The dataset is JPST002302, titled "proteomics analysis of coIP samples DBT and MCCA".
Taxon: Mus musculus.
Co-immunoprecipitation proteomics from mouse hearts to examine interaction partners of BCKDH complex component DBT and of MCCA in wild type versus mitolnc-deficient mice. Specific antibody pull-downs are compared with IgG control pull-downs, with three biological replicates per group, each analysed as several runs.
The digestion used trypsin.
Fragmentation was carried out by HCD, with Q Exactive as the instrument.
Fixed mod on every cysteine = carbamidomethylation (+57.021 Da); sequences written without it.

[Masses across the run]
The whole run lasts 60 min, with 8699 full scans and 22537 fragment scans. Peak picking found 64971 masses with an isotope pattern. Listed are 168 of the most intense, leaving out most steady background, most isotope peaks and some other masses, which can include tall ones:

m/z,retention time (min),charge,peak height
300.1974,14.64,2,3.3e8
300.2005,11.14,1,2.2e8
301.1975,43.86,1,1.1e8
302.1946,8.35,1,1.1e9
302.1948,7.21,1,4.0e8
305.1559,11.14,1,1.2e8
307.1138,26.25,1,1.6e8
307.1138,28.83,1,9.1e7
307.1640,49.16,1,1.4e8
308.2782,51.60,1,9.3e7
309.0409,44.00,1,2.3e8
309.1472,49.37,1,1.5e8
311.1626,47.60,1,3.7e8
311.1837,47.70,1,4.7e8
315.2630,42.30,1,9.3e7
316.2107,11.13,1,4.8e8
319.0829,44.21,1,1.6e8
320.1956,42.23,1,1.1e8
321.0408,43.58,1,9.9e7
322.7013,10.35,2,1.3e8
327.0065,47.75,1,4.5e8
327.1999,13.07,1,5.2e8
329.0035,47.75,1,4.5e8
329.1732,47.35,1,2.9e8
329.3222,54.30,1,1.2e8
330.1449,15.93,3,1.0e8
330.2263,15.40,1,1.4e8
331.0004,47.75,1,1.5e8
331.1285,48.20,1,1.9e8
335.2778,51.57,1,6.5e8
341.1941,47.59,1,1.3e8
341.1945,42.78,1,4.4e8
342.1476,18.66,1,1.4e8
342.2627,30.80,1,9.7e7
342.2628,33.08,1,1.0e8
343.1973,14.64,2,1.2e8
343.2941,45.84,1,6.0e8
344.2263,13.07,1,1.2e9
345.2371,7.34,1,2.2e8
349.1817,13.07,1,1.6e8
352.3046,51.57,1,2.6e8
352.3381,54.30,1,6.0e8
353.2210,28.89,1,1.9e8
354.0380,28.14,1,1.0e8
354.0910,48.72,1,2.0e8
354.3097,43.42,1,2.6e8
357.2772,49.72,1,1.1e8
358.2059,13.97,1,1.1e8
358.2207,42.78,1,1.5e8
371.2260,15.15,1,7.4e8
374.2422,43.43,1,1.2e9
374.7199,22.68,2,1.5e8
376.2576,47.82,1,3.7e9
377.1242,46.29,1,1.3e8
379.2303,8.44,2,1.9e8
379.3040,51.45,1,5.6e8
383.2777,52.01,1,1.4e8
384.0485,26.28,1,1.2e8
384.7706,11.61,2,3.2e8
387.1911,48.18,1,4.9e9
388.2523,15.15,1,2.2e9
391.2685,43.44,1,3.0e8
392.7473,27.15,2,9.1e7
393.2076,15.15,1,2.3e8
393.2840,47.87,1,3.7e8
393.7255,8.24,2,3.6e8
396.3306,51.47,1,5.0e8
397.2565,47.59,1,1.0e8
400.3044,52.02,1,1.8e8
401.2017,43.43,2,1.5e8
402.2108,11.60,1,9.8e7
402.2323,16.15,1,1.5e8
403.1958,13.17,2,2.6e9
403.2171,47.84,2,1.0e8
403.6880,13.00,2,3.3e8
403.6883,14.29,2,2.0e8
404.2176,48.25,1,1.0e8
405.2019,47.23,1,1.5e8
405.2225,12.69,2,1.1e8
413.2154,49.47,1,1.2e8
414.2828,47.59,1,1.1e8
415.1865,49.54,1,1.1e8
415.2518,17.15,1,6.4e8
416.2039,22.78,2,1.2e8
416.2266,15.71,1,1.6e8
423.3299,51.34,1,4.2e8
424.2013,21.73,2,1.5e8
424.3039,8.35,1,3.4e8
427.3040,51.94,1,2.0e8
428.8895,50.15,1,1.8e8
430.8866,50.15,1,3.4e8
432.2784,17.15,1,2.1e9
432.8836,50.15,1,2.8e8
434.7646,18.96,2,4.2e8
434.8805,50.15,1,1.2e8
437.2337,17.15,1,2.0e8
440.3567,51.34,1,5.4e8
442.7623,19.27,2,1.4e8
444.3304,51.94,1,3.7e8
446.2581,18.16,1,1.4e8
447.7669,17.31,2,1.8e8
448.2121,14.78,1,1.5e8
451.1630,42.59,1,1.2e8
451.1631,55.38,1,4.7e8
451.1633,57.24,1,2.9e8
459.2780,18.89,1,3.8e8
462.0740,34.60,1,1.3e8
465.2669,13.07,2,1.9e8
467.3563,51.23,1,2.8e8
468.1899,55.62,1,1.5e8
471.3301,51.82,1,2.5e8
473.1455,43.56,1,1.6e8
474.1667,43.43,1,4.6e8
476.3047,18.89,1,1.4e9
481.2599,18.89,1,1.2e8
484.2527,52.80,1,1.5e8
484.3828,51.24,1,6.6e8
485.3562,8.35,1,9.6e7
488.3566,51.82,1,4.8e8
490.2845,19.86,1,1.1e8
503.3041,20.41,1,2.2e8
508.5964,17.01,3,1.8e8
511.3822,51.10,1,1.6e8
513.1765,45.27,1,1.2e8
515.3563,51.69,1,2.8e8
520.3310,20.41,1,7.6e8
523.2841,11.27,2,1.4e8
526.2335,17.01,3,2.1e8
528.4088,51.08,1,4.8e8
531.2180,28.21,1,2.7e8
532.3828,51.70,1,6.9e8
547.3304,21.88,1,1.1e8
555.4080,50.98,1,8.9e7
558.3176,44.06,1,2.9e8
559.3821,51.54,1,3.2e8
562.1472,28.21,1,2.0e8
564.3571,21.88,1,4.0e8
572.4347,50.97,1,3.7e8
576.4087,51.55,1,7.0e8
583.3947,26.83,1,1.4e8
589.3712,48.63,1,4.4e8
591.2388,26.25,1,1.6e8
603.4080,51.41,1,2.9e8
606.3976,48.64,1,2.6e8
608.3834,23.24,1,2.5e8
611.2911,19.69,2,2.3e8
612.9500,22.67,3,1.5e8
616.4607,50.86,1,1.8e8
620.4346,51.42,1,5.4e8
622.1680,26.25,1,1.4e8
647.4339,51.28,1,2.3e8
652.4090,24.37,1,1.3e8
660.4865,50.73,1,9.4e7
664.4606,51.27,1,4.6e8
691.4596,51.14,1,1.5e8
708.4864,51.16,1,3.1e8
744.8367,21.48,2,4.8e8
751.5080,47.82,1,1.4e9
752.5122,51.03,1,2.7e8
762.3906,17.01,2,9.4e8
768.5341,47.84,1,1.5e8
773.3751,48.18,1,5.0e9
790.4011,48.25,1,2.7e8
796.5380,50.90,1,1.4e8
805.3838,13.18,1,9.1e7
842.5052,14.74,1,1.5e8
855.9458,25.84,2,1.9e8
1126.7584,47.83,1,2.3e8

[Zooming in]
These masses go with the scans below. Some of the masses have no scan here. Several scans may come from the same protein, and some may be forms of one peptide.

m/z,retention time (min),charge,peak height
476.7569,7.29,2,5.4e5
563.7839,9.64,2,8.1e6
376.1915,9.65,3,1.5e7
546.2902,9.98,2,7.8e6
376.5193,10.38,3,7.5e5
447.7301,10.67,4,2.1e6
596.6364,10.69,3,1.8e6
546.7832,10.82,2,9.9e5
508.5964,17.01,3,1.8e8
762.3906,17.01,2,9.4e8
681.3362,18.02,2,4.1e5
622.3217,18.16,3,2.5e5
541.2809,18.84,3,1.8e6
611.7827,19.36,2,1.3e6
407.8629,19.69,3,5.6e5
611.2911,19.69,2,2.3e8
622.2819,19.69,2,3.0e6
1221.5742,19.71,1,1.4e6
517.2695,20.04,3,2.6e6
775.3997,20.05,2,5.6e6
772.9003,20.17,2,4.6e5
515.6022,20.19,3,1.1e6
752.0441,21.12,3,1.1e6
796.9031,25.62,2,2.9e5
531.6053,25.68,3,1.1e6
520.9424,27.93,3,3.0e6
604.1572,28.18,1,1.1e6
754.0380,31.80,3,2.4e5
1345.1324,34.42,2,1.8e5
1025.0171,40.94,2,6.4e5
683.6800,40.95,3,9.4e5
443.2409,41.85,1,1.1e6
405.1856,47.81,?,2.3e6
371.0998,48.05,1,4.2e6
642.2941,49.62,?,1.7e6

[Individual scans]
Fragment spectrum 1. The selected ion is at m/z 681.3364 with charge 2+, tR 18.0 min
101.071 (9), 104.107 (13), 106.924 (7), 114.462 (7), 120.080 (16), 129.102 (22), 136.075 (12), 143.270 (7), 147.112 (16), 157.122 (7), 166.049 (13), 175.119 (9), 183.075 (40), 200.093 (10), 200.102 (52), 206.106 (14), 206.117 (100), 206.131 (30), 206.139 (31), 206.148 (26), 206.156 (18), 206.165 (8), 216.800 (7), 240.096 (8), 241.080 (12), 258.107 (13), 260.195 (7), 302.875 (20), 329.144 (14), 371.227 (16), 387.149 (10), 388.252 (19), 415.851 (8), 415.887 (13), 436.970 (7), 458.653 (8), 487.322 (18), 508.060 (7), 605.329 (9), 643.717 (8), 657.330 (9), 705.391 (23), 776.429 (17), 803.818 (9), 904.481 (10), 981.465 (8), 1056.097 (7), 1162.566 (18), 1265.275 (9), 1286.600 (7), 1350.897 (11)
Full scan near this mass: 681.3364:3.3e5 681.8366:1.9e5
Possible sequences: {"AQEEQAW[+31.9898]VQLK": 0.90}
Protein: Small ribosomal subunit protein mS26 (Mrps26, Q80ZS3)
Peak identities:
101.071 9 Imm-Q
104.107 13 ?
106.924 7 ?
114.462 7 ?
120.080 16 ?
129.102 22 y1-H2O
136.075 12 ?
143.270 7 ?
147.112 16 y1
157.122 7 ?
166.049 13 ?
175.119 9 ?
183.075 40 b2-NH3
200.093 10 ?
200.102 52 b2
206.106 14 ?
206.117 100 ?
206.131 30 ?
206.139 31 ?
206.148 26 ?
206.156 18 ?
206.165 8 ?
216.800 7 ?
240.096 8 ?
241.080 12 ?
258.107 13 ?
260.195 7 y2
302.875 20 ?
329.144 14 b3
371.227 16 y3-NH3
387.149 10 internal-QEE
388.252 19 y3
415.851 8 ?
415.887 13 ?
436.970 7 ?
458.653 8 ?
487.322 18 y4
508.060 7 ?
605.329 9 ?
643.717 8 ?
657.330 9 ?
705.391 23 y5
776.429 17 y6
803.818 9 ?
904.481 10 y7
981.465 8 ?
1056.097 7 ?
1162.566 18 y9
1265.275 9 ?
1286.600 7 ?
1350.897 11 ?

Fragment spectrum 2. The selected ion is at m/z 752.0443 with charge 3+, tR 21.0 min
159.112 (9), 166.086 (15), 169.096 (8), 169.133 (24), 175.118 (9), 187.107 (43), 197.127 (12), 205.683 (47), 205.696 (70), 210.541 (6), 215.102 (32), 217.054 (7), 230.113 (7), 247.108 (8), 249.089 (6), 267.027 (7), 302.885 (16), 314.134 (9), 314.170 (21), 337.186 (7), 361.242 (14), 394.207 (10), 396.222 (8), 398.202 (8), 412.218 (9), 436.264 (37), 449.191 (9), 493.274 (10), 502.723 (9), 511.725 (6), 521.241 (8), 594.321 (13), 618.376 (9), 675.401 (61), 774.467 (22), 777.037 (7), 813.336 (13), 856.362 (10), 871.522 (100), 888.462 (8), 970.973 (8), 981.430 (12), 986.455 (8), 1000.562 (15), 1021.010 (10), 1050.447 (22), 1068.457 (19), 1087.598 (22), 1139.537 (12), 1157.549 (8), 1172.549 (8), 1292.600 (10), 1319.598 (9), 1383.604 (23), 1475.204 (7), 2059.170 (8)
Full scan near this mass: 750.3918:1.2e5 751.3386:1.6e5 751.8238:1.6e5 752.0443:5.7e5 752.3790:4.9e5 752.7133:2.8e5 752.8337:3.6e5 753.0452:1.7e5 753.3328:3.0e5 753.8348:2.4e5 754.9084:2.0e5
Possible sequences: no reliable match

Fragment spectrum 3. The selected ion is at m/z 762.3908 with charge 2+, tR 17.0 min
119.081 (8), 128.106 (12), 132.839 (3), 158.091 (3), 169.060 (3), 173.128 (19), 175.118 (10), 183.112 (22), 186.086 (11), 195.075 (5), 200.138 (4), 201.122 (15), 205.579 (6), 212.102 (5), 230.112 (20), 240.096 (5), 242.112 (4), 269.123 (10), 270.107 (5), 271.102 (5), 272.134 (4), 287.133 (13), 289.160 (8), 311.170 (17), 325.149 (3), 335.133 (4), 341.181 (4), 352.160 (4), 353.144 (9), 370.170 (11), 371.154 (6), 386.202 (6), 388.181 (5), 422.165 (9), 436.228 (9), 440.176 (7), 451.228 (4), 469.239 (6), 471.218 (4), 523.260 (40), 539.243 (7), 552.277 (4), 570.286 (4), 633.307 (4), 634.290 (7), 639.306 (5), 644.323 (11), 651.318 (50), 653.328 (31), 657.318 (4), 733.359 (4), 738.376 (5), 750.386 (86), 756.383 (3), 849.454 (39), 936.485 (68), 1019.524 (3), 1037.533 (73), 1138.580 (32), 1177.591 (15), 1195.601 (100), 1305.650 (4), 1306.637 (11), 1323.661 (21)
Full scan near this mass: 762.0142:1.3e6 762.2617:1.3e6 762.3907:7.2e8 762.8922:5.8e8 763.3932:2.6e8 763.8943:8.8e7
Possible sequences: {"VTQGTTSVVQSFNR": 0.99}
Peak identities:
119.081 8 ?
128.106 12 ?
132.839 3 ?
158.091 3 y1-NH3
169.060 3 ?
173.128 19 a2
175.118 10 y1
183.112 22 b2-H2O
186.086 11 internal-QG
195.075 5 ?
200.138 4 ?
201.122 15 b2
205.579 6 ?
212.102 5 internal-TQ-H2O
230.112 20 internal-TQ
240.096 5 ?
242.112 4 ?
269.123 10 internal-TQG-H2O
270.107 5 ?
271.102 5 ?
272.134 4 y2-NH3
287.133 13 internal-TQG
289.160 8 y2
311.170 17 b3-H2O
325.149 3 ?
335.133 4 ?
341.181 4 ?
352.160 4 ?
353.144 9 ?
370.170 11 ?
371.154 6 ?
386.202 6 b4
388.181 5 internal-TQGT
422.165 9 ?
436.228 9 y3
440.176 7 ?
451.228 4 ?
469.239 6 b5-H2O
471.218 4 ?
523.260 40 y4
539.243 7 ?
552.277 4 ?
570.286 4 b6-H2O
633.307 4 y5-H2O
634.290 7 y5-NH3
639.306 5 ?
644.323 11 ?
651.318 50 y5
653.328 31 y12-H2O^2+
657.318 4 b7-H2O
733.359 4 y6-NH3
738.376 5 ?
750.386 86 y6
756.383 3 b8-H2O
849.454 39 y7
936.485 68 y8
1019.524 3 y9-H2O
1037.533 73 y9
1138.580 32 y10
1177.591 15 y11-H2O
1195.601 100 y11
1305.650 4 y12-H2O
1306.637 11 y12-NH3
1323.661 21 y12

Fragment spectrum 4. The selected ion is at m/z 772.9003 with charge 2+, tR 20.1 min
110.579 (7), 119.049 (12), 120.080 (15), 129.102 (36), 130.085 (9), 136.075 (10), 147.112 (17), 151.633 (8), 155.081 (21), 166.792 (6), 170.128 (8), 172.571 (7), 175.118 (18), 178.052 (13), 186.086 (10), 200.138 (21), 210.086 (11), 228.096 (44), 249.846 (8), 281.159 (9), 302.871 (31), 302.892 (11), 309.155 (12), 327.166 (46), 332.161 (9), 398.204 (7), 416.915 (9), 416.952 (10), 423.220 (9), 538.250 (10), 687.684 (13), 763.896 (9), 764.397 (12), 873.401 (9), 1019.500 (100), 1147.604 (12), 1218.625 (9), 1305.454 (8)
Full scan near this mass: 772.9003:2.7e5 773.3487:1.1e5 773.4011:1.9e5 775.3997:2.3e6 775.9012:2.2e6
Possible sequences: {"[+42.0106]-ANVAKPGLVDDFEK": 0.85}
Protein: ATP synthase peripheral stalk subunit d, mitochondrial (Atp5pd, Q9DCX2)
Peak identities:
110.579 7 ?
119.049 12 ?
120.080 15 Imm-F
129.102 36 y1-H2O
130.085 9 y1-NH3
136.075 10 ?
147.112 17 y1
151.633 8 ?
155.081 21 internal-PG
166.792 6 ?
170.128 8 ?
172.571 7 ?
175.118 18 ?
178.052 13 ?
186.086 10 ?
200.138 21 internal-AK
210.086 11 b2-H2O
228.096 44 b2
249.846 8 ?
281.159 9 ?
302.871 31 ?
302.892 11 ?
309.155 12 b3-H2O
327.166 46 b3
332.161 9 ?
398.204 7 b4
416.915 9 ?
416.952 10 ?
423.220 9 y3
538.250 10 y4
687.684 13 ?
763.896 9 precursor-H2O^2+
764.397 12 precursor-NH3^2+
873.401 9 ?
1019.500 100 y9
1147.604 12 y10
1218.625 9 y11
1305.454 8 ?

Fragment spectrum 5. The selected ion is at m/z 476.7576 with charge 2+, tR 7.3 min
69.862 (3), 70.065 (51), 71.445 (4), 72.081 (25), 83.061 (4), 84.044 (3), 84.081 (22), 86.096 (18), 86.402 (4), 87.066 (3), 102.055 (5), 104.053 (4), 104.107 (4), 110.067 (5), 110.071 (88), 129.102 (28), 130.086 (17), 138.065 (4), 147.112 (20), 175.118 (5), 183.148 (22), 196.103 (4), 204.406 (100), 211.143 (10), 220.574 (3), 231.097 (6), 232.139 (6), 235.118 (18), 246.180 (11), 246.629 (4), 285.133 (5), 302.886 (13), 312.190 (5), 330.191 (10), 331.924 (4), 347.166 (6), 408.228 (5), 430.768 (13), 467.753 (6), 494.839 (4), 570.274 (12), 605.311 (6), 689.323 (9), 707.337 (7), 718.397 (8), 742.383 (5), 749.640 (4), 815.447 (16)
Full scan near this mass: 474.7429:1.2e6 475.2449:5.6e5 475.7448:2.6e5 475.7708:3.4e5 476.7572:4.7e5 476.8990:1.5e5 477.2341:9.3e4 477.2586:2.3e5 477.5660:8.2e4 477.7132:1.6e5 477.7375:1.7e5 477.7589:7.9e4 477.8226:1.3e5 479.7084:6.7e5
Possible sequences: {"HPLTQ[+0.9840]EVK": 0.95}
Protein: Small ribosomal subunit protein bS6m (Mrps6, P58064)
Peak identities:
69.862 3 ?
70.065 51 Imm-P
71.445 4 ?
72.081 25 Imm-V
83.061 4 ?
84.044 3 Imm-E-H2O
84.081 22 Imm-K-NH3
86.096 18 Imm-L/I
86.402 4 ?
87.066 3 ?
102.055 5 Imm-E
104.053 4 ?
104.107 4 ?
110.067 5 ?
110.071 88 Imm-H
129.102 28 y1-H2O
130.086 17 y1-NH3
138.065 4 ?
147.112 20 y1
175.118 5 ?
183.148 22 internal-PL-CO
196.103 4 ?
204.406 100 ?
211.143 10 internal-PL
220.574 3 ?
231.097 6 internal-TQ[+0.9840]
232.139 6 ?
235.118 18 b2
246.180 11 y2
246.629 4 ?
285.133 5 ?
302.886 13 ?
312.190 5 internal-PLT
330.191 10 b3-H2O
331.924 4 ?
347.166 6 ?
408.228 5 y7^2+
430.768 13 ?
467.753 6 precursor-H2O^2+
494.839 4 ?
570.274 12 internal-PLTQ[+0.9840]E
605.311 6 y5
689.323 9 b6-H2O
707.337 7 b6
718.397 8 y6
742.383 5 ?
749.640 4 ?
815.447 16 y7

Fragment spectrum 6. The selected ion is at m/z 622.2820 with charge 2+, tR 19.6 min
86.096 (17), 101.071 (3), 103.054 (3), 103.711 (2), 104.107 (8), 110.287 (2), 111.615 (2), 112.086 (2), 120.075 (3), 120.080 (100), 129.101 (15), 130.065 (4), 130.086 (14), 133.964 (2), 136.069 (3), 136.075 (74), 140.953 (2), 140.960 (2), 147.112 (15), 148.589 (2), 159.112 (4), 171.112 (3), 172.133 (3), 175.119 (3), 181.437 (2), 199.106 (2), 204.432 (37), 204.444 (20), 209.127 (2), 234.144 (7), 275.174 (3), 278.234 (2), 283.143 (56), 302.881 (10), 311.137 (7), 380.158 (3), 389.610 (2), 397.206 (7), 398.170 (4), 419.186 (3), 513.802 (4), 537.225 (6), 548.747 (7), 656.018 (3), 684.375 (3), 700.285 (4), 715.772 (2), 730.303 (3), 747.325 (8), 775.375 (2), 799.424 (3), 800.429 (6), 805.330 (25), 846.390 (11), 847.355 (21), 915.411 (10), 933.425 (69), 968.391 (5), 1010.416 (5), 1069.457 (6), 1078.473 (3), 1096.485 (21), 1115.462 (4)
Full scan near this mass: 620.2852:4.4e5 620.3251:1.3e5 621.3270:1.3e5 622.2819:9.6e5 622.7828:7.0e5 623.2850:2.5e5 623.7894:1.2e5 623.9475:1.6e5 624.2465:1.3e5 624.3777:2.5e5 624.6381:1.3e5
Possible sequences: {"FYSVNVDYSK with a sodium ion in place of a proton (+21.982 Da) (unlocalised)": 0.90}
Protein: Cytochrome c oxidase subunit NDUFA4 (Ndufa4, Q62425)
Peak identities:
86.096 17 ?
101.071 3 ?
103.054 3 ?
103.711 2 ?
104.107 8 ?
110.287 2 ?
111.615 2 ?
112.086 2 ?
120.075 3 ?
120.080 100 Imm-F
129.101 15 y1-H2O
130.065 4 ?
130.086 14 y1-NH3
133.964 2 ?
136.069 3 ?
136.075 74 Imm-Y
140.953 2 ?
140.960 2 ?
147.112 15 y1
148.589 2 ?
159.112 4 ?
171.112 3 ?
172.133 3 ?
175.119 3 ?
181.437 2 ?
199.106 2 ?
204.432 37 ?
204.444 20 ?
209.127 2 ?
234.144 7 y2
275.174 3 ?
278.234 2 ?
283.143 56 a2
302.881 10 ?
311.137 7 b2
380.158 3 b3-H2O
389.610 2 ?
397.206 7 y3
398.170 4 b3
419.186 3 ?
513.802 4 ?
537.225 6 ?
548.747 7 y9^2+
656.018 3 ?
684.375 3 ?
700.285 4 ?
715.772 2 ?
730.303 3 y6-NH3
747.325 8 y6
775.375 2 ?
799.424 3 ?
800.429 6 ?
805.330 25 ?
846.390 11 y7
847.355 21 b7
915.411 10 y8-H2O
933.425 69 y8
968.391 5 ?
1010.416 5 b8
1069.457 6 ?
1078.473 3 y9-H2O
1096.485 21 y9
1115.462 4 ?

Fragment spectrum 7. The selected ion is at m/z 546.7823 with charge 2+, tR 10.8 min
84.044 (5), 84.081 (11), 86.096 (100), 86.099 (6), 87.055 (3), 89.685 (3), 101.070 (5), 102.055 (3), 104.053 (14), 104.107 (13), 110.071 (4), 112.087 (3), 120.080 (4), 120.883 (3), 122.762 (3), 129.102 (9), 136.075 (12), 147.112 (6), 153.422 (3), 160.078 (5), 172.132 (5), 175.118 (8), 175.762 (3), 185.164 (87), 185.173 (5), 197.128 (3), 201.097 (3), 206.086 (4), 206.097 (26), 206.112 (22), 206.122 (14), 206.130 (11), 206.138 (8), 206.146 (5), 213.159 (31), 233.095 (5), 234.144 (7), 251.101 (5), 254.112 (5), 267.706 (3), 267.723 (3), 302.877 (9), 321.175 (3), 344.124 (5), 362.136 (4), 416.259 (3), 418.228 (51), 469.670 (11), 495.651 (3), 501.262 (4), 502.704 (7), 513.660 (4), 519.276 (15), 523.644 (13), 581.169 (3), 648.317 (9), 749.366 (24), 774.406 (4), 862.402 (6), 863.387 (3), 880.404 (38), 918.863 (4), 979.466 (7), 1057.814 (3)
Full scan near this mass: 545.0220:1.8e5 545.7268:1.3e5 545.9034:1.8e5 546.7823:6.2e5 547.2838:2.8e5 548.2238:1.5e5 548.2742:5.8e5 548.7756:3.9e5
Possible sequences: {"IVMTQ[+0.9840]TPSSK": 0.99}
Peak identities:
84.044 5 ?
84.081 11 Imm-K-NH3
86.096 100 Imm-L/I
86.099 6 ?
87.055 3 ?
89.685 3 ?
101.070 5 ?
102.055 3 ?
104.053 14 Imm-M
104.107 13 ?
110.071 4 ?
112.087 3 ?
120.080 4 ?
120.883 3 ?
122.762 3 ?
129.102 9 y1-H2O
136.075 12 ?
147.112 6 y1
153.422 3 ?
160.078 5 ?
172.132 5 ?
175.118 8 ?
175.762 3 ?
185.164 87 a2
185.173 5 ?
197.128 3 ?
201.097 3 ?
206.086 4 ?
206.097 26 ?
206.112 22 ?
206.122 14 ?
206.130 11 ?
206.138 8 ?
206.146 5 ?
213.159 31 b2
233.095 5 internal-MT
234.144 7 y2
251.101 5 ?
254.112 5 ?
267.706 3 ?
267.723 3 ?
302.877 9 ?
321.175 3 y3
344.124 5 internal-MTQ[+0.9840]-H2O
362.136 4 internal-MTQ[+0.9840]
416.259 3 ?
418.228 51 y4
469.670 11 ?
495.651 3 ?
501.262 4 y5-H2O
502.704 7 ?
513.660 4 ?
519.276 15 y5
523.644 13 ?
581.169 3 ?
648.317 9 y6
749.366 24 y7
774.406 4 ?
862.402 6 y8-H2O
863.387 3 ?
880.404 38 y8
918.863 4 ?
979.466 7 y9
1057.814 3 ?

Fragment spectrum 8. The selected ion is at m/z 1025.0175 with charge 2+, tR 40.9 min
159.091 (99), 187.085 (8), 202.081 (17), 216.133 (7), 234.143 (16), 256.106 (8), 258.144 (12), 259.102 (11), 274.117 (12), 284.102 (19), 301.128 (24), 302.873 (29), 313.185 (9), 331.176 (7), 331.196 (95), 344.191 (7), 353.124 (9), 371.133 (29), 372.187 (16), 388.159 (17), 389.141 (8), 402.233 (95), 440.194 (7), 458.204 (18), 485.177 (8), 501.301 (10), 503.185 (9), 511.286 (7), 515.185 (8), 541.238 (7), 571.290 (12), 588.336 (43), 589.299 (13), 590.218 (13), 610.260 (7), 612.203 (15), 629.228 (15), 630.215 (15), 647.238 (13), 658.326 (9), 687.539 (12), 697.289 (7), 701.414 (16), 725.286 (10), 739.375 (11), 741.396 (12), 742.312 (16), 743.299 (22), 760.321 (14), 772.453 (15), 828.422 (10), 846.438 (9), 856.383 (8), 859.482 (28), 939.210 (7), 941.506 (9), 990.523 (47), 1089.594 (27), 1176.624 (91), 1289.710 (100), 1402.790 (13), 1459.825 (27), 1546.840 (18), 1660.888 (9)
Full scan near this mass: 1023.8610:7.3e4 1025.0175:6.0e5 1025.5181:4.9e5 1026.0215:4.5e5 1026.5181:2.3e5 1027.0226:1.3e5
Possible sequences: {"DSWNSGIISVMSALSVAPSK": 0.99}
Protein: MICOS complex subunit MIC13 (Micos13, Q8R404)
Peak identities:
159.091 99 Imm-W
187.085 8 ?
202.081 17 internal-NS
216.133 7 y2-H2O
234.143 16 y2
256.106 8 internal-SW-H2O
258.144 12 internal-SGI
259.102 11 internal-NSG
274.117 12 internal-SW
284.102 19 ?
301.128 24 internal-WN
302.873 29 ?
313.185 9 y3-H2O
331.176 7 ?
331.196 95 y3
344.191 7 ?
353.124 9 ?
371.133 29 b3-H2O
372.187 16 internal-NSGI
388.159 17 internal-SWN
389.141 8 b3
402.233 95 y4
440.194 7 ?
458.204 18 ?
485.177 8 b4-H2O
501.301 10 y5
503.185 9 b4
511.286 7 ?
515.185 8 ?
541.238 7 ?
571.290 12 ?
588.336 43 y6
589.299 13 ?
590.218 13 b5
610.260 7 ?
612.203 15 ?
629.228 15 b6-H2O
630.215 15 b6-NH3
647.238 13 b6
658.326 9 ?
687.539 12 ?
697.289 7 ?
701.414 16 y7
725.286 10 ?
739.375 11 ?
741.396 12 ?
742.312 16 b7-H2O
743.299 22 b7-NH3
760.321 14 b7
772.453 15 y8
828.422 10 ?
846.438 9 ?
856.383 8 b8-NH3
859.482 28 y9
939.210 7 ?
941.506 9 ?
990.523 47 y10
1089.594 27 y11
1176.624 91 y12
1289.710 100 y13
1402.790 13 y14
1459.825 27 y15
1546.840 18 y16
1660.888 9 y17

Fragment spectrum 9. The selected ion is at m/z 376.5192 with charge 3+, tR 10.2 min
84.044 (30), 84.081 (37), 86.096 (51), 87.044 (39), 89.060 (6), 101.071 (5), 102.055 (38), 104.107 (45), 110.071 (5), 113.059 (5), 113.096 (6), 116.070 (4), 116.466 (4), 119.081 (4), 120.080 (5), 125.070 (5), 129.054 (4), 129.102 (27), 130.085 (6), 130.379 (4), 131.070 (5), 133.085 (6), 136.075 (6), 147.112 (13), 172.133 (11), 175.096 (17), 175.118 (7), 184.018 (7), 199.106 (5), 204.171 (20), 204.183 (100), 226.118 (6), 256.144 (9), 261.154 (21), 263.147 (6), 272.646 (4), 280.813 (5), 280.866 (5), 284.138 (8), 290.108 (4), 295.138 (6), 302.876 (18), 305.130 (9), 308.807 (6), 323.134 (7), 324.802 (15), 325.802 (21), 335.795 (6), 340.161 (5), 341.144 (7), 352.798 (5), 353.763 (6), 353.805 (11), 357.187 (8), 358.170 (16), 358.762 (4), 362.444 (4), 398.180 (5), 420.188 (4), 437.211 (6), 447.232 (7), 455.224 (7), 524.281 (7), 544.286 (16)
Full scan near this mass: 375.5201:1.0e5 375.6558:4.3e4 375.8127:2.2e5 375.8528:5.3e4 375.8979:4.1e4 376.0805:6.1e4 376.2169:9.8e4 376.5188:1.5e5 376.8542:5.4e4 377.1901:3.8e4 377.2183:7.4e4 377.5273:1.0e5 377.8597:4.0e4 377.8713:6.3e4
Possible sequences: {"KNN[+0.9840]PEPWNK": 0.60, "KN[+0.9840]NPEPWNK": 0.30}
These differ only in where the modification sits.
Protein: Cytochrome c oxidase subunit NDUFA4 (Ndufa4, Q62425)
Peak identities, taking the likeliest candidate:
84.044 30 Imm-E-H2O
84.081 37 Imm-K-NH3
86.096 51 ?
87.044 39 ?
89.060 6 ?
101.071 5 ?
102.055 38 Imm-E
104.107 45 ?
110.071 5 ?
113.059 5 ?
113.096 6 ?
116.070 4 ?
116.466 4 ?
119.081 4 ?
120.080 5 ?
125.070 5 ?
129.054 4 ?
129.102 27 y1-H2O
130.085 6 y1-NH3
130.379 4 ?
131.070 5 ?
133.085 6 ?
136.075 6 ?
147.112 13 y1
172.133 11 ?
175.096 17 ?
175.118 7 ?
184.018 7 ?
199.106 5 ?
204.171 20 ?
204.183 100 ?
226.118 6 b2-NH3
256.144 9 ?
261.154 21 y2
263.147 6 ?
272.646 4 y4^2+
280.813 5 ?
280.866 5 ?
284.138 8 ?
290.108 4 ?
295.138 6 ?
302.876 18 ?
305.130 9 ?
308.807 6 ?
323.134 7 ?
324.802 15 ?
325.802 21 ?
335.795 6 ?
340.161 5 b3-H2O
341.144 7 b3-NH3
352.798 5 ?
353.763 6 ?
353.805 11 ?
357.187 8 ?
358.170 16 b3
358.762 4 ?
362.444 4 ?
398.180 5 ?
420.188 4 ?
437.211 6 b4-H2O
447.232 7 y3
455.224 7 b4
524.281 7 ?
544.286 16 y4

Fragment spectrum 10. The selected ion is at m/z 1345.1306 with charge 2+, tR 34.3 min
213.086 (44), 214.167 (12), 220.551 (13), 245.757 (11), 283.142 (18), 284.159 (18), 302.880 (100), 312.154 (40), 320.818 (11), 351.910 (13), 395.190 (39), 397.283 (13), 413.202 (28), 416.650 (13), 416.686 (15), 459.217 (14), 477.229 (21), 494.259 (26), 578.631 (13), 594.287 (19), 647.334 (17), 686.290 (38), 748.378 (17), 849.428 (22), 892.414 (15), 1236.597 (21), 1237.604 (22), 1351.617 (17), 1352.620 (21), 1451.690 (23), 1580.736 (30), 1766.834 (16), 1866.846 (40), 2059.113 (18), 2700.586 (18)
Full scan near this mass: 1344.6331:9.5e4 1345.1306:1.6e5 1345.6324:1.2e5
Possible sequences: {"YFPDVTVTWEVDGTTQ[+0.9840]TTGIENSK": 0.80}
Peak identities:
213.086 44 ?
214.167 12 ?
220.551 13 ?
245.757 11 ?
283.142 18 a2
284.159 18 ?
302.880 100 ?
312.154 40 internal-PDV
320.818 11 ?
351.910 13 ?
395.190 39 ?
397.283 13 ?
413.202 28 internal-PDVT
416.650 13 ?
416.686 15 ?
459.217 14 y4-H2O
477.229 21 y4
494.259 26 ?
578.631 13 ?
594.287 19 ?
647.334 17 y6
686.290 38 ?
748.378 17 y7
849.428 22 y8
892.414 15 ?
1236.597 21 ?
1237.604 22 y12
1351.617 17 ?
1352.620 21 y13
1451.690 23 y14
1580.736 30 y15
1766.834 16 y16
1866.846 40 ?
2059.113 18 ?
2700.586 18 ?

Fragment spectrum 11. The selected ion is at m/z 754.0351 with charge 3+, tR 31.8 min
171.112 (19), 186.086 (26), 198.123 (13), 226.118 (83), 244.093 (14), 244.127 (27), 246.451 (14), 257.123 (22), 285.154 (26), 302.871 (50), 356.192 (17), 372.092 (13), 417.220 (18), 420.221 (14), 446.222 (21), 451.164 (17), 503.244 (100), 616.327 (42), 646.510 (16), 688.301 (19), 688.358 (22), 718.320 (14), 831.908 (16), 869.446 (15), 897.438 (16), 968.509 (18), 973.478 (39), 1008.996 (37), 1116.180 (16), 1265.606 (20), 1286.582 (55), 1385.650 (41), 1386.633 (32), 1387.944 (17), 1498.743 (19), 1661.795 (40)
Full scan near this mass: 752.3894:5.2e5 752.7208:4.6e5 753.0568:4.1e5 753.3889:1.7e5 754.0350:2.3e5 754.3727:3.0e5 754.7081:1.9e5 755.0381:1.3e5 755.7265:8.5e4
Possible sequences: {"GSVAGGAVYLVYDQELLGPSDK with a sodium ion in place of a proton (+21.982 Da) (unlocalised)": 0.40}
Protein: MICOS complex subunit MIC13 (Micos13, Q8R404), if the peptide is right
Peak identities:
171.112 19 internal-VA
186.086 26 internal-AGG
198.123 13 ?
226.118 83 b3-H2O
244.093 14 ?
244.127 27 b3
246.451 14 ?
257.123 22 internal-AGGA
285.154 26 internal-VAGG
302.871 50 ?
356.192 17 ?
372.092 13 ?
417.220 18 ?
420.221 14 ?
446.222 21 y4
451.164 17 ?
503.244 100 y5
616.327 42 y6
646.510 16 ?
688.301 19 ?
688.358 22 ?
718.320 14 ?
831.908 16 ?
869.446 15 ?
897.438 16 ?
968.509 18 y9-H2O
973.478 39 y18^2+
1008.996 37 y19^2+
1116.180 16 ?
1265.606 20 ?
1286.582 55 y11
1385.650 41 y12
1386.633 32 ?
1387.944 17 ?
1498.743 19 y13
1661.795 40 y14

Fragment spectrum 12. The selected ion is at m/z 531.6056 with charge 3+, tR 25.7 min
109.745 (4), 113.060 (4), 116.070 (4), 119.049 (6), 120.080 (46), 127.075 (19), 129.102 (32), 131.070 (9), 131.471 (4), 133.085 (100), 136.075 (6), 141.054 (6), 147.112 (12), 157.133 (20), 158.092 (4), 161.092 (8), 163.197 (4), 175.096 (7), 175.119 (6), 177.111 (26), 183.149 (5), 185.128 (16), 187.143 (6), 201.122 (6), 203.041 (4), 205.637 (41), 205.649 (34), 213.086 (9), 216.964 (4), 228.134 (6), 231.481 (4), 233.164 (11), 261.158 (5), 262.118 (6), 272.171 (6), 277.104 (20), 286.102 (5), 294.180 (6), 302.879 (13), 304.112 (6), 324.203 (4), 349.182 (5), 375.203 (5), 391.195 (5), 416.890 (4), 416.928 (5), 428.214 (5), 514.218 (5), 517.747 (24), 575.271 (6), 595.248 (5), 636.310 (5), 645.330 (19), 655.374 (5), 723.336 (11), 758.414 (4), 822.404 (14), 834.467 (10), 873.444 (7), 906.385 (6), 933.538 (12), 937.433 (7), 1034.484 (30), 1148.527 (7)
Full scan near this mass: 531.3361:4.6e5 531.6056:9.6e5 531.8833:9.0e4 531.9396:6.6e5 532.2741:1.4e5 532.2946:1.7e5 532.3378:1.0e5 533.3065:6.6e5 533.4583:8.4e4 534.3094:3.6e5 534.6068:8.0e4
Possible sequences: {"LALFNPDVSW[+31.9898]DRK": 0.85}
Protein: Cytochrome c oxidase subunit NDUFA4 (Ndufa4, Q62425)
Peak identities:
109.745 4 ?
113.060 4 ?
116.070 4 ?
119.049 6 ?
120.080 46 Imm-F
127.075 19 ?
129.102 32 y1-H2O
131.070 9 ?
131.471 4 ?
133.085 100 ?
136.075 6 ?
141.054 6 ?
147.112 12 y1
157.133 20 a2
158.092 4 ?
161.092 8 ?
163.197 4 ?
175.096 7 ?
175.119 6 ?
177.111 26 ?
183.149 5 ?
185.128 16 b2
187.143 6 ?
201.122 6 ?
203.041 4 ?
205.637 41 ?
205.649 34 ?
213.086 9 ?
216.964 4 ?
228.134 6 ?
231.481 4 ?
233.164 11 ?
261.158 5 ?
262.118 6 ?
272.171 6 ?
277.104 20 ?
286.102 5 ?
294.180 6 ?
302.879 13 ?
304.112 6 ?
324.203 4 ?
349.182 5 ?
375.203 5 internal-LFN
391.195 5 ?
416.890 4 ?
416.928 5 ?
428.214 5 ?
514.218 5 ?
517.747 24 y8^2+
575.271 6 ?
595.248 5 ?
636.310 5 y4
645.330 19 ?
655.374 5 ?
723.336 11 y5
758.414 4 ?
822.404 14 y6
834.467 10 ?
873.444 7 ?
906.385 6 ?
933.538 12 ?
937.433 7 y7
1034.484 30 y8
1148.527 7 y9

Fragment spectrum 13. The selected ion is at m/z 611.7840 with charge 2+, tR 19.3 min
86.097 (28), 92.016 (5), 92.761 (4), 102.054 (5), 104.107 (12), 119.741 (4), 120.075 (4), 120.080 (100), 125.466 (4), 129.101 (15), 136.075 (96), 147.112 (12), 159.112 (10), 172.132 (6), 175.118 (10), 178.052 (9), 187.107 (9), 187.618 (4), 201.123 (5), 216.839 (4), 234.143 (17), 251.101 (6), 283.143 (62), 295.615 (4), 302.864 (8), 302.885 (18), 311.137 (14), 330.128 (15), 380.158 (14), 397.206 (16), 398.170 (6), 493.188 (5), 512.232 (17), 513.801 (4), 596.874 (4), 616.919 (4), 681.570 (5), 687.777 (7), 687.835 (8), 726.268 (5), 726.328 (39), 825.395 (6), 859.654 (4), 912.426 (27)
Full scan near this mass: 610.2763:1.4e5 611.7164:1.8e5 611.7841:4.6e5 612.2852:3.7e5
Against scan 6, this peptide measures about 21.00 Da lighter. Shared peaks include scan 6's b2, b3, y1, y2 and y3. Shifted by that mass: scan 6's y6 to 726.328, y7 to 825.395, y8 to 912.426.
Possible sequences: {"FYSVN[+0.9840]VDYSK": 0.95}
Protein: Cytochrome c oxidase subunit NDUFA4 (Ndufa4, Q62425)
Peak identities:
86.097 28 ?
92.016 5 ?
92.761 4 ?
102.054 5 ?
104.107 12 ?
119.741 4 ?
120.075 4 ?
120.080 100 Imm-F
125.466 4 ?
129.101 15 y1-H2O
136.075 96 Imm-Y
147.112 12 y1
159.112 10 internal-SV-CO
172.132 6 ?
175.118 10 ?
178.052 9 ?
187.107 9 internal-SV
187.618 4 ?
201.123 5 ?
216.839 4 ?
234.143 17 y2
251.101 6 internal-YS
283.143 62 a2
295.615 4 ?
302.864 8 ?
302.885 18 ?
311.137 14 b2
330.128 15 internal-N[+0.9840]VD
380.158 14 b3-H2O
397.206 16 y3
398.170 6 b3
493.188 5 internal-N[+0.9840]VDY
512.232 17 y4
513.801 4 ?
596.874 4 ?
616.919 4 ?
681.570 5 ?
687.777 7 ?
687.835 8 ?
726.268 5 ?
726.328 39 y6
825.395 6 y7
859.654 4 ?
912.426 27 y8

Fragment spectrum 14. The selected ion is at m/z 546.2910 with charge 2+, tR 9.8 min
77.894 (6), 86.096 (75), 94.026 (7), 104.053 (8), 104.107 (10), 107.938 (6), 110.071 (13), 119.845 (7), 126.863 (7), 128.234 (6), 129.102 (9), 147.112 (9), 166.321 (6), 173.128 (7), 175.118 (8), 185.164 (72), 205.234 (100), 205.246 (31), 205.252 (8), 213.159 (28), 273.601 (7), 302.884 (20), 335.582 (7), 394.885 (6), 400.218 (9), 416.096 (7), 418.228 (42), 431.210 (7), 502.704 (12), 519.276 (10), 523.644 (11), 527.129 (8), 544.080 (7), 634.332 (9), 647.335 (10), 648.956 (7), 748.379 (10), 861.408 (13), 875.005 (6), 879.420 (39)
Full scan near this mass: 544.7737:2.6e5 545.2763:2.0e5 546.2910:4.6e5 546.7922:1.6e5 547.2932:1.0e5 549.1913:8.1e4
Relative to scan 7, this peptide measures about 0.98 Da lighter. Recurring here: that scan's b2, y1, y4 and y5. Moved by the same mass: scan 7's y6 to 647.335, y7 to 748.379, y8 to 879.420.
Possible sequences: {"IVMTQTPSSK": 0.99}
Peak identities:
77.894 6 ?
86.096 75 Imm-L/I
94.026 7 ?
104.053 8 Imm-M
104.107 10 ?
107.938 6 ?
110.071 13 ?
119.845 7 ?
126.863 7 ?
128.234 6 ?
129.102 9 y1-H2O
147.112 9 y1
166.321 6 ?
173.128 7 ?
175.118 8 ?
185.164 72 a2
205.234 100 ?
205.246 31 ?
205.252 8 ?
213.159 28 b2
273.601 7 ?
302.884 20 ?
335.582 7 ?
394.885 6 ?
400.218 9 y4-H2O
416.096 7 ?
418.228 42 y4
431.210 7 y8-H2O^2+
502.704 12 ?
519.276 10 y5
523.644 11 ?
527.129 8 ?
544.080 7 ?
634.332 9 ?
647.335 10 y6
648.956 7 ?
748.379 10 y7
861.408 13 y8-H2O
875.005 6 ?
879.420 39 y8

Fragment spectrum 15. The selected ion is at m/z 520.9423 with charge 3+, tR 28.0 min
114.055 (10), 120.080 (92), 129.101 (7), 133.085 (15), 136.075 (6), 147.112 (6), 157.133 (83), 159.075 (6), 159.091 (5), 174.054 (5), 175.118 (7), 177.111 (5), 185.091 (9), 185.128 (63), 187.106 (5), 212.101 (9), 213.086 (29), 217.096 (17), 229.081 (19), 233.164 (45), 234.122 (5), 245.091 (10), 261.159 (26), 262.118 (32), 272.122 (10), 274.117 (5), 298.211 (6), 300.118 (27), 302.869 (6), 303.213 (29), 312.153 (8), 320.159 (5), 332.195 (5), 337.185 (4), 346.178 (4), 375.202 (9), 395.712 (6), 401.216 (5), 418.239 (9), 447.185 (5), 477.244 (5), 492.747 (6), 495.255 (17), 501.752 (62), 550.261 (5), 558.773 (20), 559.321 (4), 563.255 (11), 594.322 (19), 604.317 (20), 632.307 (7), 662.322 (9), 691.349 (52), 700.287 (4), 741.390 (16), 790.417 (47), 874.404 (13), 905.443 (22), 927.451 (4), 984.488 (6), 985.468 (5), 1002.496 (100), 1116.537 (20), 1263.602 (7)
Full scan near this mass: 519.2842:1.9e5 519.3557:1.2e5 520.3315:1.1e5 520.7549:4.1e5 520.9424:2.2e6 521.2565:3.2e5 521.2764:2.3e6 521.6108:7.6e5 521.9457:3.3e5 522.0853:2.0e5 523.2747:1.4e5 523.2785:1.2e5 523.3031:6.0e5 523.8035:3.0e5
Relative to scan 12, the neutral mass is about 31.99 Da lighter. Recurring here: that scan's b2 and y1. Shifted by that mass: scan 12's y4 to 604.317, y5 to 691.349, y6 to 790.417, y7 to 905.443, y8 to 1002.496.
Possible sequences: {"LALFNPDVSWDRK": 0.99}
Protein: Cytochrome c oxidase subunit NDUFA4 (Ndufa4, Q62425)
Peak identities:
114.055 10 ?
120.080 92 Imm-F
129.101 7 y1-H2O
133.085 15 ?
136.075 6 ?
147.112 6 y1
157.133 83 a2
159.075 6 ?
159.091 5 Imm-W
174.054 5 ?
175.118 7 ?
177.111 5 ?
185.091 9 internal-PD-CO
185.128 63 b2
187.106 5 internal-VS
212.101 9 internal-NP
213.086 29 internal-PD
217.096 17 ?
229.081 19 ?
233.164 45 internal-LF-CO
234.122 5 internal-FN-CO
245.091 10 ?
261.159 26 internal-LF
262.118 32 internal-FN
272.122 10 ?
274.117 5 internal-SW
298.211 6 b3
300.118 27 ?
302.869 6 ?
303.213 29 y2
312.153 8 internal-PDV
320.159 5 ?
332.195 5 internal-ALF
337.185 4 ?
346.178 4 y5^2+
375.202 9 internal-LFN
395.712 6 y6^2+
401.216 5 y3-NH3
418.239 9 y3
447.185 5 ?
477.244 5 ?
492.747 6 y8-H2O^2+
495.255 17 ?
501.752 62 y8^2+
550.261 5 y9-NH3^2+
558.773 20 y9^2+
559.321 4 b5
563.255 11 ?
594.322 19 ?
604.317 20 y4
632.307 7 y10^2+
662.322 9 ?
691.349 52 y5
700.287 4 internal-PDVSWD
741.390 16 ?
790.417 47 y6
874.404 13 ?
905.443 22 y7
927.451 4 ?
984.488 6 y8-H2O
985.468 5 y8-NH3
1002.496 100 y8
1116.537 20 y9
1263.602 7 y10

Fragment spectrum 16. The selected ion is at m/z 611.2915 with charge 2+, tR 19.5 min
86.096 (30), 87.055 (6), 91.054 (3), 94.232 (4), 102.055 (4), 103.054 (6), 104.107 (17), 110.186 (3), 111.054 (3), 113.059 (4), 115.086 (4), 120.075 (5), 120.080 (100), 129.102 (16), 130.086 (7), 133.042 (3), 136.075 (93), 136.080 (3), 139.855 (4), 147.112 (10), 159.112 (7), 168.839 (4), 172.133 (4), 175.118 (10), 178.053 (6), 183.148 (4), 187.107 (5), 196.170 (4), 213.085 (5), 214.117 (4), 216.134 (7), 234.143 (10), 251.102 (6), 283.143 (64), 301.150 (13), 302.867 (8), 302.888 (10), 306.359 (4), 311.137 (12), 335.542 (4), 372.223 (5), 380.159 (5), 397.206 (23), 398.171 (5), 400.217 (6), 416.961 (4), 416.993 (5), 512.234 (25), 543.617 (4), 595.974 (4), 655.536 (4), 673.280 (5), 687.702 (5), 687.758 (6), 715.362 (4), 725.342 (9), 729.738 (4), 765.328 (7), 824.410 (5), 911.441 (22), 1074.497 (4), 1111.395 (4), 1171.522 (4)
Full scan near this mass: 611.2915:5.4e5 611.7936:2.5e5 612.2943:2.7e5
Relative to scan 13, this peptide measures about 0.98 Da lighter. The peaks in common include scan 13's b2, b3, y1, y2, y3 and y4. Shifted by that mass: that scan's y6 to 725.342, y7 to 824.410, y8 to 911.441.
Possible sequences: {"FYSVNVDYSK": 0.99}
Protein: Cytochrome c oxidase subunit NDUFA4 (Ndufa4, Q62425)
Peak identities:
86.096 30 ?
87.055 6 Imm-N
91.054 3 ?
94.232 4 ?
102.055 4 ?
103.054 6 ?
104.107 17 ?
110.186 3 ?
111.054 3 ?
113.059 4 ?
115.086 4 ?
120.075 5 ?
120.080 100 Imm-F
129.102 16 y1-H2O
130.086 7 y1-NH3
133.042 3 ?
136.075 93 Imm-Y
136.080 3 ?
139.855 4 ?
147.112 10 y1
159.112 7 internal-SV-CO
168.839 4 ?
172.133 4 ?
175.118 10 ?
178.053 6 ?
183.148 4 ?
187.107 5 internal-SV
196.170 4 ?
213.085 5 ?
214.117 4 internal-VN
216.134 7 y2-H2O
234.143 10 y2
251.102 6 internal-YS
283.143 64 a2
301.150 13 internal-SVN
302.867 8 ?
302.888 10 ?
306.359 4 ?
311.137 12 b2
335.542 4 ?
372.223 5 ?
380.159 5 b3-H2O
397.206 23 y3
398.171 5 b3
400.217 6 internal-SVNV
416.961 4 ?
416.993 5 ?
512.234 25 y4
543.617 4 ?
595.974 4 ?
655.536 4 ?
673.280 5 ?
687.702 5 ?
687.758 6 ?
715.362 4 ?
725.342 9 y6
729.738 4 ?
765.328 7 ?
824.410 5 y7
911.441 22 y8
1074.497 4 y9
1111.395 4 ?
1171.522 4 ?

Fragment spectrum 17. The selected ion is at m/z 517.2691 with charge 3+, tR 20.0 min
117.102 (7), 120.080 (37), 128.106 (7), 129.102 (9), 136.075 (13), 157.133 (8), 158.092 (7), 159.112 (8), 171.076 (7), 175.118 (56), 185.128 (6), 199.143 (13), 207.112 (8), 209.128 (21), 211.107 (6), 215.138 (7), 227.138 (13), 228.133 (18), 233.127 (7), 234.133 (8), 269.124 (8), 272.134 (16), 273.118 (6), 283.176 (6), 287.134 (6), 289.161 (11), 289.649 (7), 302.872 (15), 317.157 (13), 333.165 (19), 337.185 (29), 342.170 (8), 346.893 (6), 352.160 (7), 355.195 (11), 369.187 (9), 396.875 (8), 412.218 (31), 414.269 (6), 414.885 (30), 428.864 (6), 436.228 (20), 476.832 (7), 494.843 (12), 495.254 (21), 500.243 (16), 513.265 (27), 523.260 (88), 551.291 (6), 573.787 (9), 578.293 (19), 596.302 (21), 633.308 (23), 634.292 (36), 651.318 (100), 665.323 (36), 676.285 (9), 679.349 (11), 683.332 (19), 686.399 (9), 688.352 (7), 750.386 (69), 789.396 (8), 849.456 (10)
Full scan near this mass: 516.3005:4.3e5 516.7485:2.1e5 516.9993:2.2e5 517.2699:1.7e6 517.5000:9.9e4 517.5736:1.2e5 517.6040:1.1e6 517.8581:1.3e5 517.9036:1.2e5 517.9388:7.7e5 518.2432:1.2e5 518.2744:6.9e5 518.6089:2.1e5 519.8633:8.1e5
Compared with scan 3, the neutral mass is about 26.02 Da heavier. Shared peaks include scan 3's y1, y2, y3, y4, y5, y6 and y7. Shifted by that mass: that scan's b2 to 227.138, b4 to 412.218.
Possible sequences: {"[+26.0157]-VTQGTTSVVQSFNR": 0.90}
Peak identities:
117.102 7 ?
120.080 37 Imm-F
128.106 7 ?
129.102 9 ?
136.075 13 ?
157.133 8 ?
158.092 7 y1-NH3
159.112 8 ?
171.076 7 ?
175.118 56 y1
185.128 6 ?
199.143 13 a2
207.112 8 ?
209.128 21 b2-H2O
211.107 6 ?
215.138 7 ?
227.138 13 b2
228.133 18 internal-VQ
233.127 7 ?
234.133 8 ?
269.124 8 internal-TQG-H2O
272.134 16 y2-NH3
273.118 6 ?
283.176 6 ?
287.134 6 internal-TQG
289.161 11 y2
289.649 7 ?
302.872 15 ?
317.157 13 y5-H2O^2+
333.165 19 ?
337.185 29 b3-H2O
342.170 8 ?
346.893 6 ?
352.160 7 ?
355.195 11 b3
369.187 9 ?
396.875 8 ?
412.218 31 b4
414.269 6 ?
414.885 30 ?
428.864 6 ?
436.228 20 y3
476.832 7 ?
494.843 12 ?
495.254 21 b5-H2O
500.243 16 ?
513.265 27 b5
523.260 88 y4
551.291 6 ?
573.787 9 ?
578.293 19 ?
596.302 21 b6-H2O
633.308 23 y5-H2O
634.292 36 y5-NH3
651.318 100 y5
665.323 36 ?
676.285 9 ?
679.349 11 ?
683.332 19 b7-H2O
686.399 9 ?
688.352 7 ?
750.386 69 y6
789.396 8 ?
849.456 10 y7

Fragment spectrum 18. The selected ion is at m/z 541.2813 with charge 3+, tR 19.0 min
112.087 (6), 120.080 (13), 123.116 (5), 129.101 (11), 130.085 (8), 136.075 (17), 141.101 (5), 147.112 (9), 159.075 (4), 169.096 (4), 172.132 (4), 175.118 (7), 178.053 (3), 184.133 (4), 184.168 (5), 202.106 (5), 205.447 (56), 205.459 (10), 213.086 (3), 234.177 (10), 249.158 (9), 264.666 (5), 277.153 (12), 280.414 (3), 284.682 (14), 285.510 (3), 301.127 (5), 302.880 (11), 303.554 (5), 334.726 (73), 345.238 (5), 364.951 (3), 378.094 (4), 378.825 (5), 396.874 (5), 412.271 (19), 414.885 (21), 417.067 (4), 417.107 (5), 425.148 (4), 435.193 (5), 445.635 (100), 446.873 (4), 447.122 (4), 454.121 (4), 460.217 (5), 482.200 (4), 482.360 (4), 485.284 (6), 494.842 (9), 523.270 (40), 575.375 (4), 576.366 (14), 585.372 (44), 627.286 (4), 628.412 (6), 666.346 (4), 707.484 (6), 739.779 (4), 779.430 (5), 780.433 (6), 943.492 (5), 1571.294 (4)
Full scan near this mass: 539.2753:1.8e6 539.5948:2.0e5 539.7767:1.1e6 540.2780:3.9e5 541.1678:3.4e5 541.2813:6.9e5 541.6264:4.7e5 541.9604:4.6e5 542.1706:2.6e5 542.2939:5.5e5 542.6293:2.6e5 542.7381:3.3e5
Possible sequences: no reliable match

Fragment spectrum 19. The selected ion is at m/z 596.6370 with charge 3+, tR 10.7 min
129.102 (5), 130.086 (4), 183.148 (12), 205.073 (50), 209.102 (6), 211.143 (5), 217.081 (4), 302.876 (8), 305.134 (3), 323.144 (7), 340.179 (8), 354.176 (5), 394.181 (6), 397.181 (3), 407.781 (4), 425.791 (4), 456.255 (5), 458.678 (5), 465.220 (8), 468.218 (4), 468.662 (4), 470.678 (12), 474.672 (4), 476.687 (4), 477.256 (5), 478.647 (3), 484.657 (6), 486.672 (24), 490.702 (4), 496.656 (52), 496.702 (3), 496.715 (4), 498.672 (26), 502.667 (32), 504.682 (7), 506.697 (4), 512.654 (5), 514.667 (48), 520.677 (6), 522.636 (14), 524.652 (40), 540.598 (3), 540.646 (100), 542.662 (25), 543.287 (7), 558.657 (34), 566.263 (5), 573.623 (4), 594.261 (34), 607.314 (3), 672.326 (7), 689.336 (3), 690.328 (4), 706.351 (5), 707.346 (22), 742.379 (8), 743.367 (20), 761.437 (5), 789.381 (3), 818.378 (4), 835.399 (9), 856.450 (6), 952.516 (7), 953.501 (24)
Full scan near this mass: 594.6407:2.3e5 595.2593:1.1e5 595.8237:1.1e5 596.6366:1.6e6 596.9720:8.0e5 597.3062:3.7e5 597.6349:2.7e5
Possible sequences: {"GQHAAEIQPLAQ[+0.9840]SHATK": 0.99}
Protein: Myoglobin (Mb, P04247)
Peak identities:
129.102 5 y1-H2O
130.086 4 y1-NH3
183.148 12 ?
205.073 50 ?
209.102 6 ?
211.143 5 ?
217.081 4 ?
302.876 8 ?
305.134 3 b3-H2O
323.144 7 b3
340.179 8 ?
354.176 5 b7^2+
394.181 6 b4
397.181 3 internal-SHAT
407.781 4 ?
425.791 4 ?
456.255 5 y4
458.678 5 ?
465.220 8 b5
468.218 4 ?
468.662 4 ?
470.678 12 ?
474.672 4 ?
476.687 4 ?
477.256 5 y9^2+
478.647 3 ?
484.657 6 ?
486.672 24 ?
490.702 4 ?
496.656 52 ?
496.702 3 ?
496.715 4 ?
498.672 26 ?
502.667 32 ?
504.682 7 ?
506.697 4 ?
512.654 5 ?
514.667 48 ?
520.677 6 ?
522.636 14 ?
524.652 40 ?
540.598 3 ?
540.646 100 ?
542.662 25 ?
543.287 7 y5
558.657 34 ?
566.263 5 a6
573.623 4 ?
594.261 34 b6
607.314 3 ?
672.326 7 y6
689.336 3 b7-H2O
690.328 4 ?
706.351 5 ?
707.346 22 b7
742.379 8 ?
743.367 20 y7
761.437 5 ?
789.381 3 ?
818.378 4 b8-NH3
835.399 9 b8
856.450 6 y8
952.516 7 ?
953.501 24 y9

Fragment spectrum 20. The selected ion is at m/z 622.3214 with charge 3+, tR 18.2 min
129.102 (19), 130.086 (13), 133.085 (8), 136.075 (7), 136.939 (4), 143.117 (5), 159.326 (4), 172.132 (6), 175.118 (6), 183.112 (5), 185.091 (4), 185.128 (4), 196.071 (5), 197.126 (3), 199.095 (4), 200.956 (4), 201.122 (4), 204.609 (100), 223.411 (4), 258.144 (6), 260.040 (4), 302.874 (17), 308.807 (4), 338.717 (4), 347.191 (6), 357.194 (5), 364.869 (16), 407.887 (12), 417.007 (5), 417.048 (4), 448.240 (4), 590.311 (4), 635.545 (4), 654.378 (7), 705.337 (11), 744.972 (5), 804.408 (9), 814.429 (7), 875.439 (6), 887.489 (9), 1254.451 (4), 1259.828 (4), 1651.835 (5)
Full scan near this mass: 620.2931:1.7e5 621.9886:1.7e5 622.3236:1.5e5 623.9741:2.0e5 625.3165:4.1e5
Possible sequences: not identified

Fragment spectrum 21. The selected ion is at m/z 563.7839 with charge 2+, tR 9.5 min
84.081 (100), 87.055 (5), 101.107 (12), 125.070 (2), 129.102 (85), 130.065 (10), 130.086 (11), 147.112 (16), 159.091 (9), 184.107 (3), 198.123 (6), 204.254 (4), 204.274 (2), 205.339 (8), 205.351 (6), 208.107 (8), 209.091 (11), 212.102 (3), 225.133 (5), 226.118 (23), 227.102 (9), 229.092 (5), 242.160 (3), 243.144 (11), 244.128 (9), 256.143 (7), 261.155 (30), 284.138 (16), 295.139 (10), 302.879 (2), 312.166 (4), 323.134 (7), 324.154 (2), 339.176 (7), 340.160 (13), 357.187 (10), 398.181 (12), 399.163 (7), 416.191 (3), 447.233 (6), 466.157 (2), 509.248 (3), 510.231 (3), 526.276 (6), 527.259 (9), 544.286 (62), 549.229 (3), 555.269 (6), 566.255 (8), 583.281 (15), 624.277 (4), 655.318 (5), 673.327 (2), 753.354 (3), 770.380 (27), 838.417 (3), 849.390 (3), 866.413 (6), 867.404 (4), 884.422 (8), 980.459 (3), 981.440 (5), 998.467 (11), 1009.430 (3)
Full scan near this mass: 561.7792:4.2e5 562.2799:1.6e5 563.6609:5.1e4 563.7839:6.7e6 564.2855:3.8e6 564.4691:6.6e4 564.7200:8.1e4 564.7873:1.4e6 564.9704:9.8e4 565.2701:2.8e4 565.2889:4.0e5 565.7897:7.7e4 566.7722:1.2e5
Possible sequences: {"KNNPEPWNK": 0.99}
Protein: Cytochrome c oxidase subunit NDUFA4 (Ndufa4, Q62425)
Peak identities:
84.081 100 Imm-K-NH3
87.055 5 Imm-N
101.107 12 a1
125.070 2 ?
129.102 85 y1-H2O
130.065 10 ?
130.086 11 y1-NH3
147.112 16 y1
159.091 9 Imm-W
184.107 3 internal-NP-CO
198.123 6 ?
204.254 4 ?
204.274 2 ?
205.339 8 ?
205.351 6 ?
208.107 8 ?
209.091 11 internal-PE-H2O
212.102 3 internal-NP
225.133 5 b2-H2O
226.118 23 b2-NH3
227.102 9 internal-PE
229.092 5 internal-NN
242.160 3 ?
243.144 11 b2
244.128 9 y2-NH3
256.143 7 internal-PW-CO
261.155 30 y2
284.138 16 internal-PW
295.139 10 ?
302.879 2 ?
312.166 4 ?
323.134 7 ?
324.154 2 internal-PEP
339.176 7 b3-H2O
340.160 13 b3-NH3
357.187 10 b3
398.181 12 internal-PWN
399.163 7 ?
416.191 3 ?
447.233 6 y3
466.157 2 ?
509.248 3 ?
510.231 3 internal-PEPW
526.276 6 y4-H2O
527.259 9 y4-NH3
544.286 62 y4
549.229 3 ?
555.269 6 precursor-NH3^2+
566.255 8 b5-NH3
583.281 15 b5
624.277 4 internal-PEPWN
655.318 5 y5-H2O
673.327 2 y5
753.354 3 y6-NH3
770.380 27 y6
838.417 3 a7
849.390 3 b7-NH3
866.413 6 b7
867.404 4 y7-NH3
884.422 8 y7
980.459 3 b8
981.440 5 y8-NH3
998.467 11 y8
1009.430 3 ?

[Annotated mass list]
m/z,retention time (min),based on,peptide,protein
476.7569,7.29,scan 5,HPLTQ[+0.9840]EVK,Mrps6
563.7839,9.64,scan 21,KNNPEPWNK,Ndufa4
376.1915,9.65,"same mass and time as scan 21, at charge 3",KNNPEPWNK,Ndufa4
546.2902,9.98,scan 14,IVMTQTPSSK,-
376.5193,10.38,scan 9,KNN[+0.9840]PEPWNK (site uncertain),Ndufa4
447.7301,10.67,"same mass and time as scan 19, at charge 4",GQHAAEIQPLAQ[+0.9840]SHATK,Mb
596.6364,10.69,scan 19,GQHAAEIQPLAQ[+0.9840]SHATK,Mb
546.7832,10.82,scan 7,IVMTQ[+0.9840]TPSSK,-
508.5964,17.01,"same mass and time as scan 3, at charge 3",VTQGTTSVVQSFNR,-
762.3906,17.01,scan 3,VTQGTTSVVQSFNR,-
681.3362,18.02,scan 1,AQEEQAW[+31.9898]VQLK,Mrps26
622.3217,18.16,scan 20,unknown,-
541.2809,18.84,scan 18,unknown,-
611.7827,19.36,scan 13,FYSVN[+0.9840]VDYSK,Ndufa4
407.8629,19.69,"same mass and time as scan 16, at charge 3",FYSVNVDYSK,Ndufa4
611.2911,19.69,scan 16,FYSVNVDYSK,Ndufa4
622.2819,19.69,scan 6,FYSVNVDYSK with a sodium ion in place of a proton (+21.982 Da); the site is not settled,Ndufa4
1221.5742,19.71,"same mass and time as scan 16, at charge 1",FYSVNVDYSK,Ndufa4
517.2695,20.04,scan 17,[+26.0157]-VTQGTTSVVQSFNR,-
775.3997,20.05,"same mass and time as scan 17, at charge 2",[+26.0157]-VTQGTTSVVQSFNR,-
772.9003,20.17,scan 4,[+42.0106]-ANVAKPGLVDDFEK,Atp5pd
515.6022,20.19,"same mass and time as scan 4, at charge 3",[+42.0106]-ANVAKPGLVDDFEK,Atp5pd
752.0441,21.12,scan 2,unknown,-
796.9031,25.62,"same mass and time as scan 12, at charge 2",LALFNPDVSW[+31.9898]DRK,Ndufa4
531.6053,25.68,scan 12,LALFNPDVSW[+31.9898]DRK,Ndufa4
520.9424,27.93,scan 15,LALFNPDVSWDRK,Ndufa4
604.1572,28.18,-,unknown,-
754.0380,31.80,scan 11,GSVAGGAVYLVYDQELLGPSDK + a sodium ion in place of a proton (+21.982 Da) (site open) (only a guess),"Micos13, if the peptide is right"
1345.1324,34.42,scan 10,YFPDVTVTWEVDGTTQ[+0.9840]TTGIENSK (uncertain),-
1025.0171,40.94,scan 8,DSWNSGIISVMSALSVAPSK,Micos13
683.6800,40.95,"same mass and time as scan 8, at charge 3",DSWNSGIISVMSALSVAPSK,Micos13
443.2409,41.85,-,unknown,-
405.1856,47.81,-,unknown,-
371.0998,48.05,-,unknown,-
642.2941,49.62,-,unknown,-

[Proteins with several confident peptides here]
- Scans 6, 9, 12, 13, 15, 16 and 21: 3 peptides of Cytochrome c oxidase subunit NDUFA4 (Ndufa4, Q62425). These scans cover residues 36-56 and 65-74 of its 82 residues.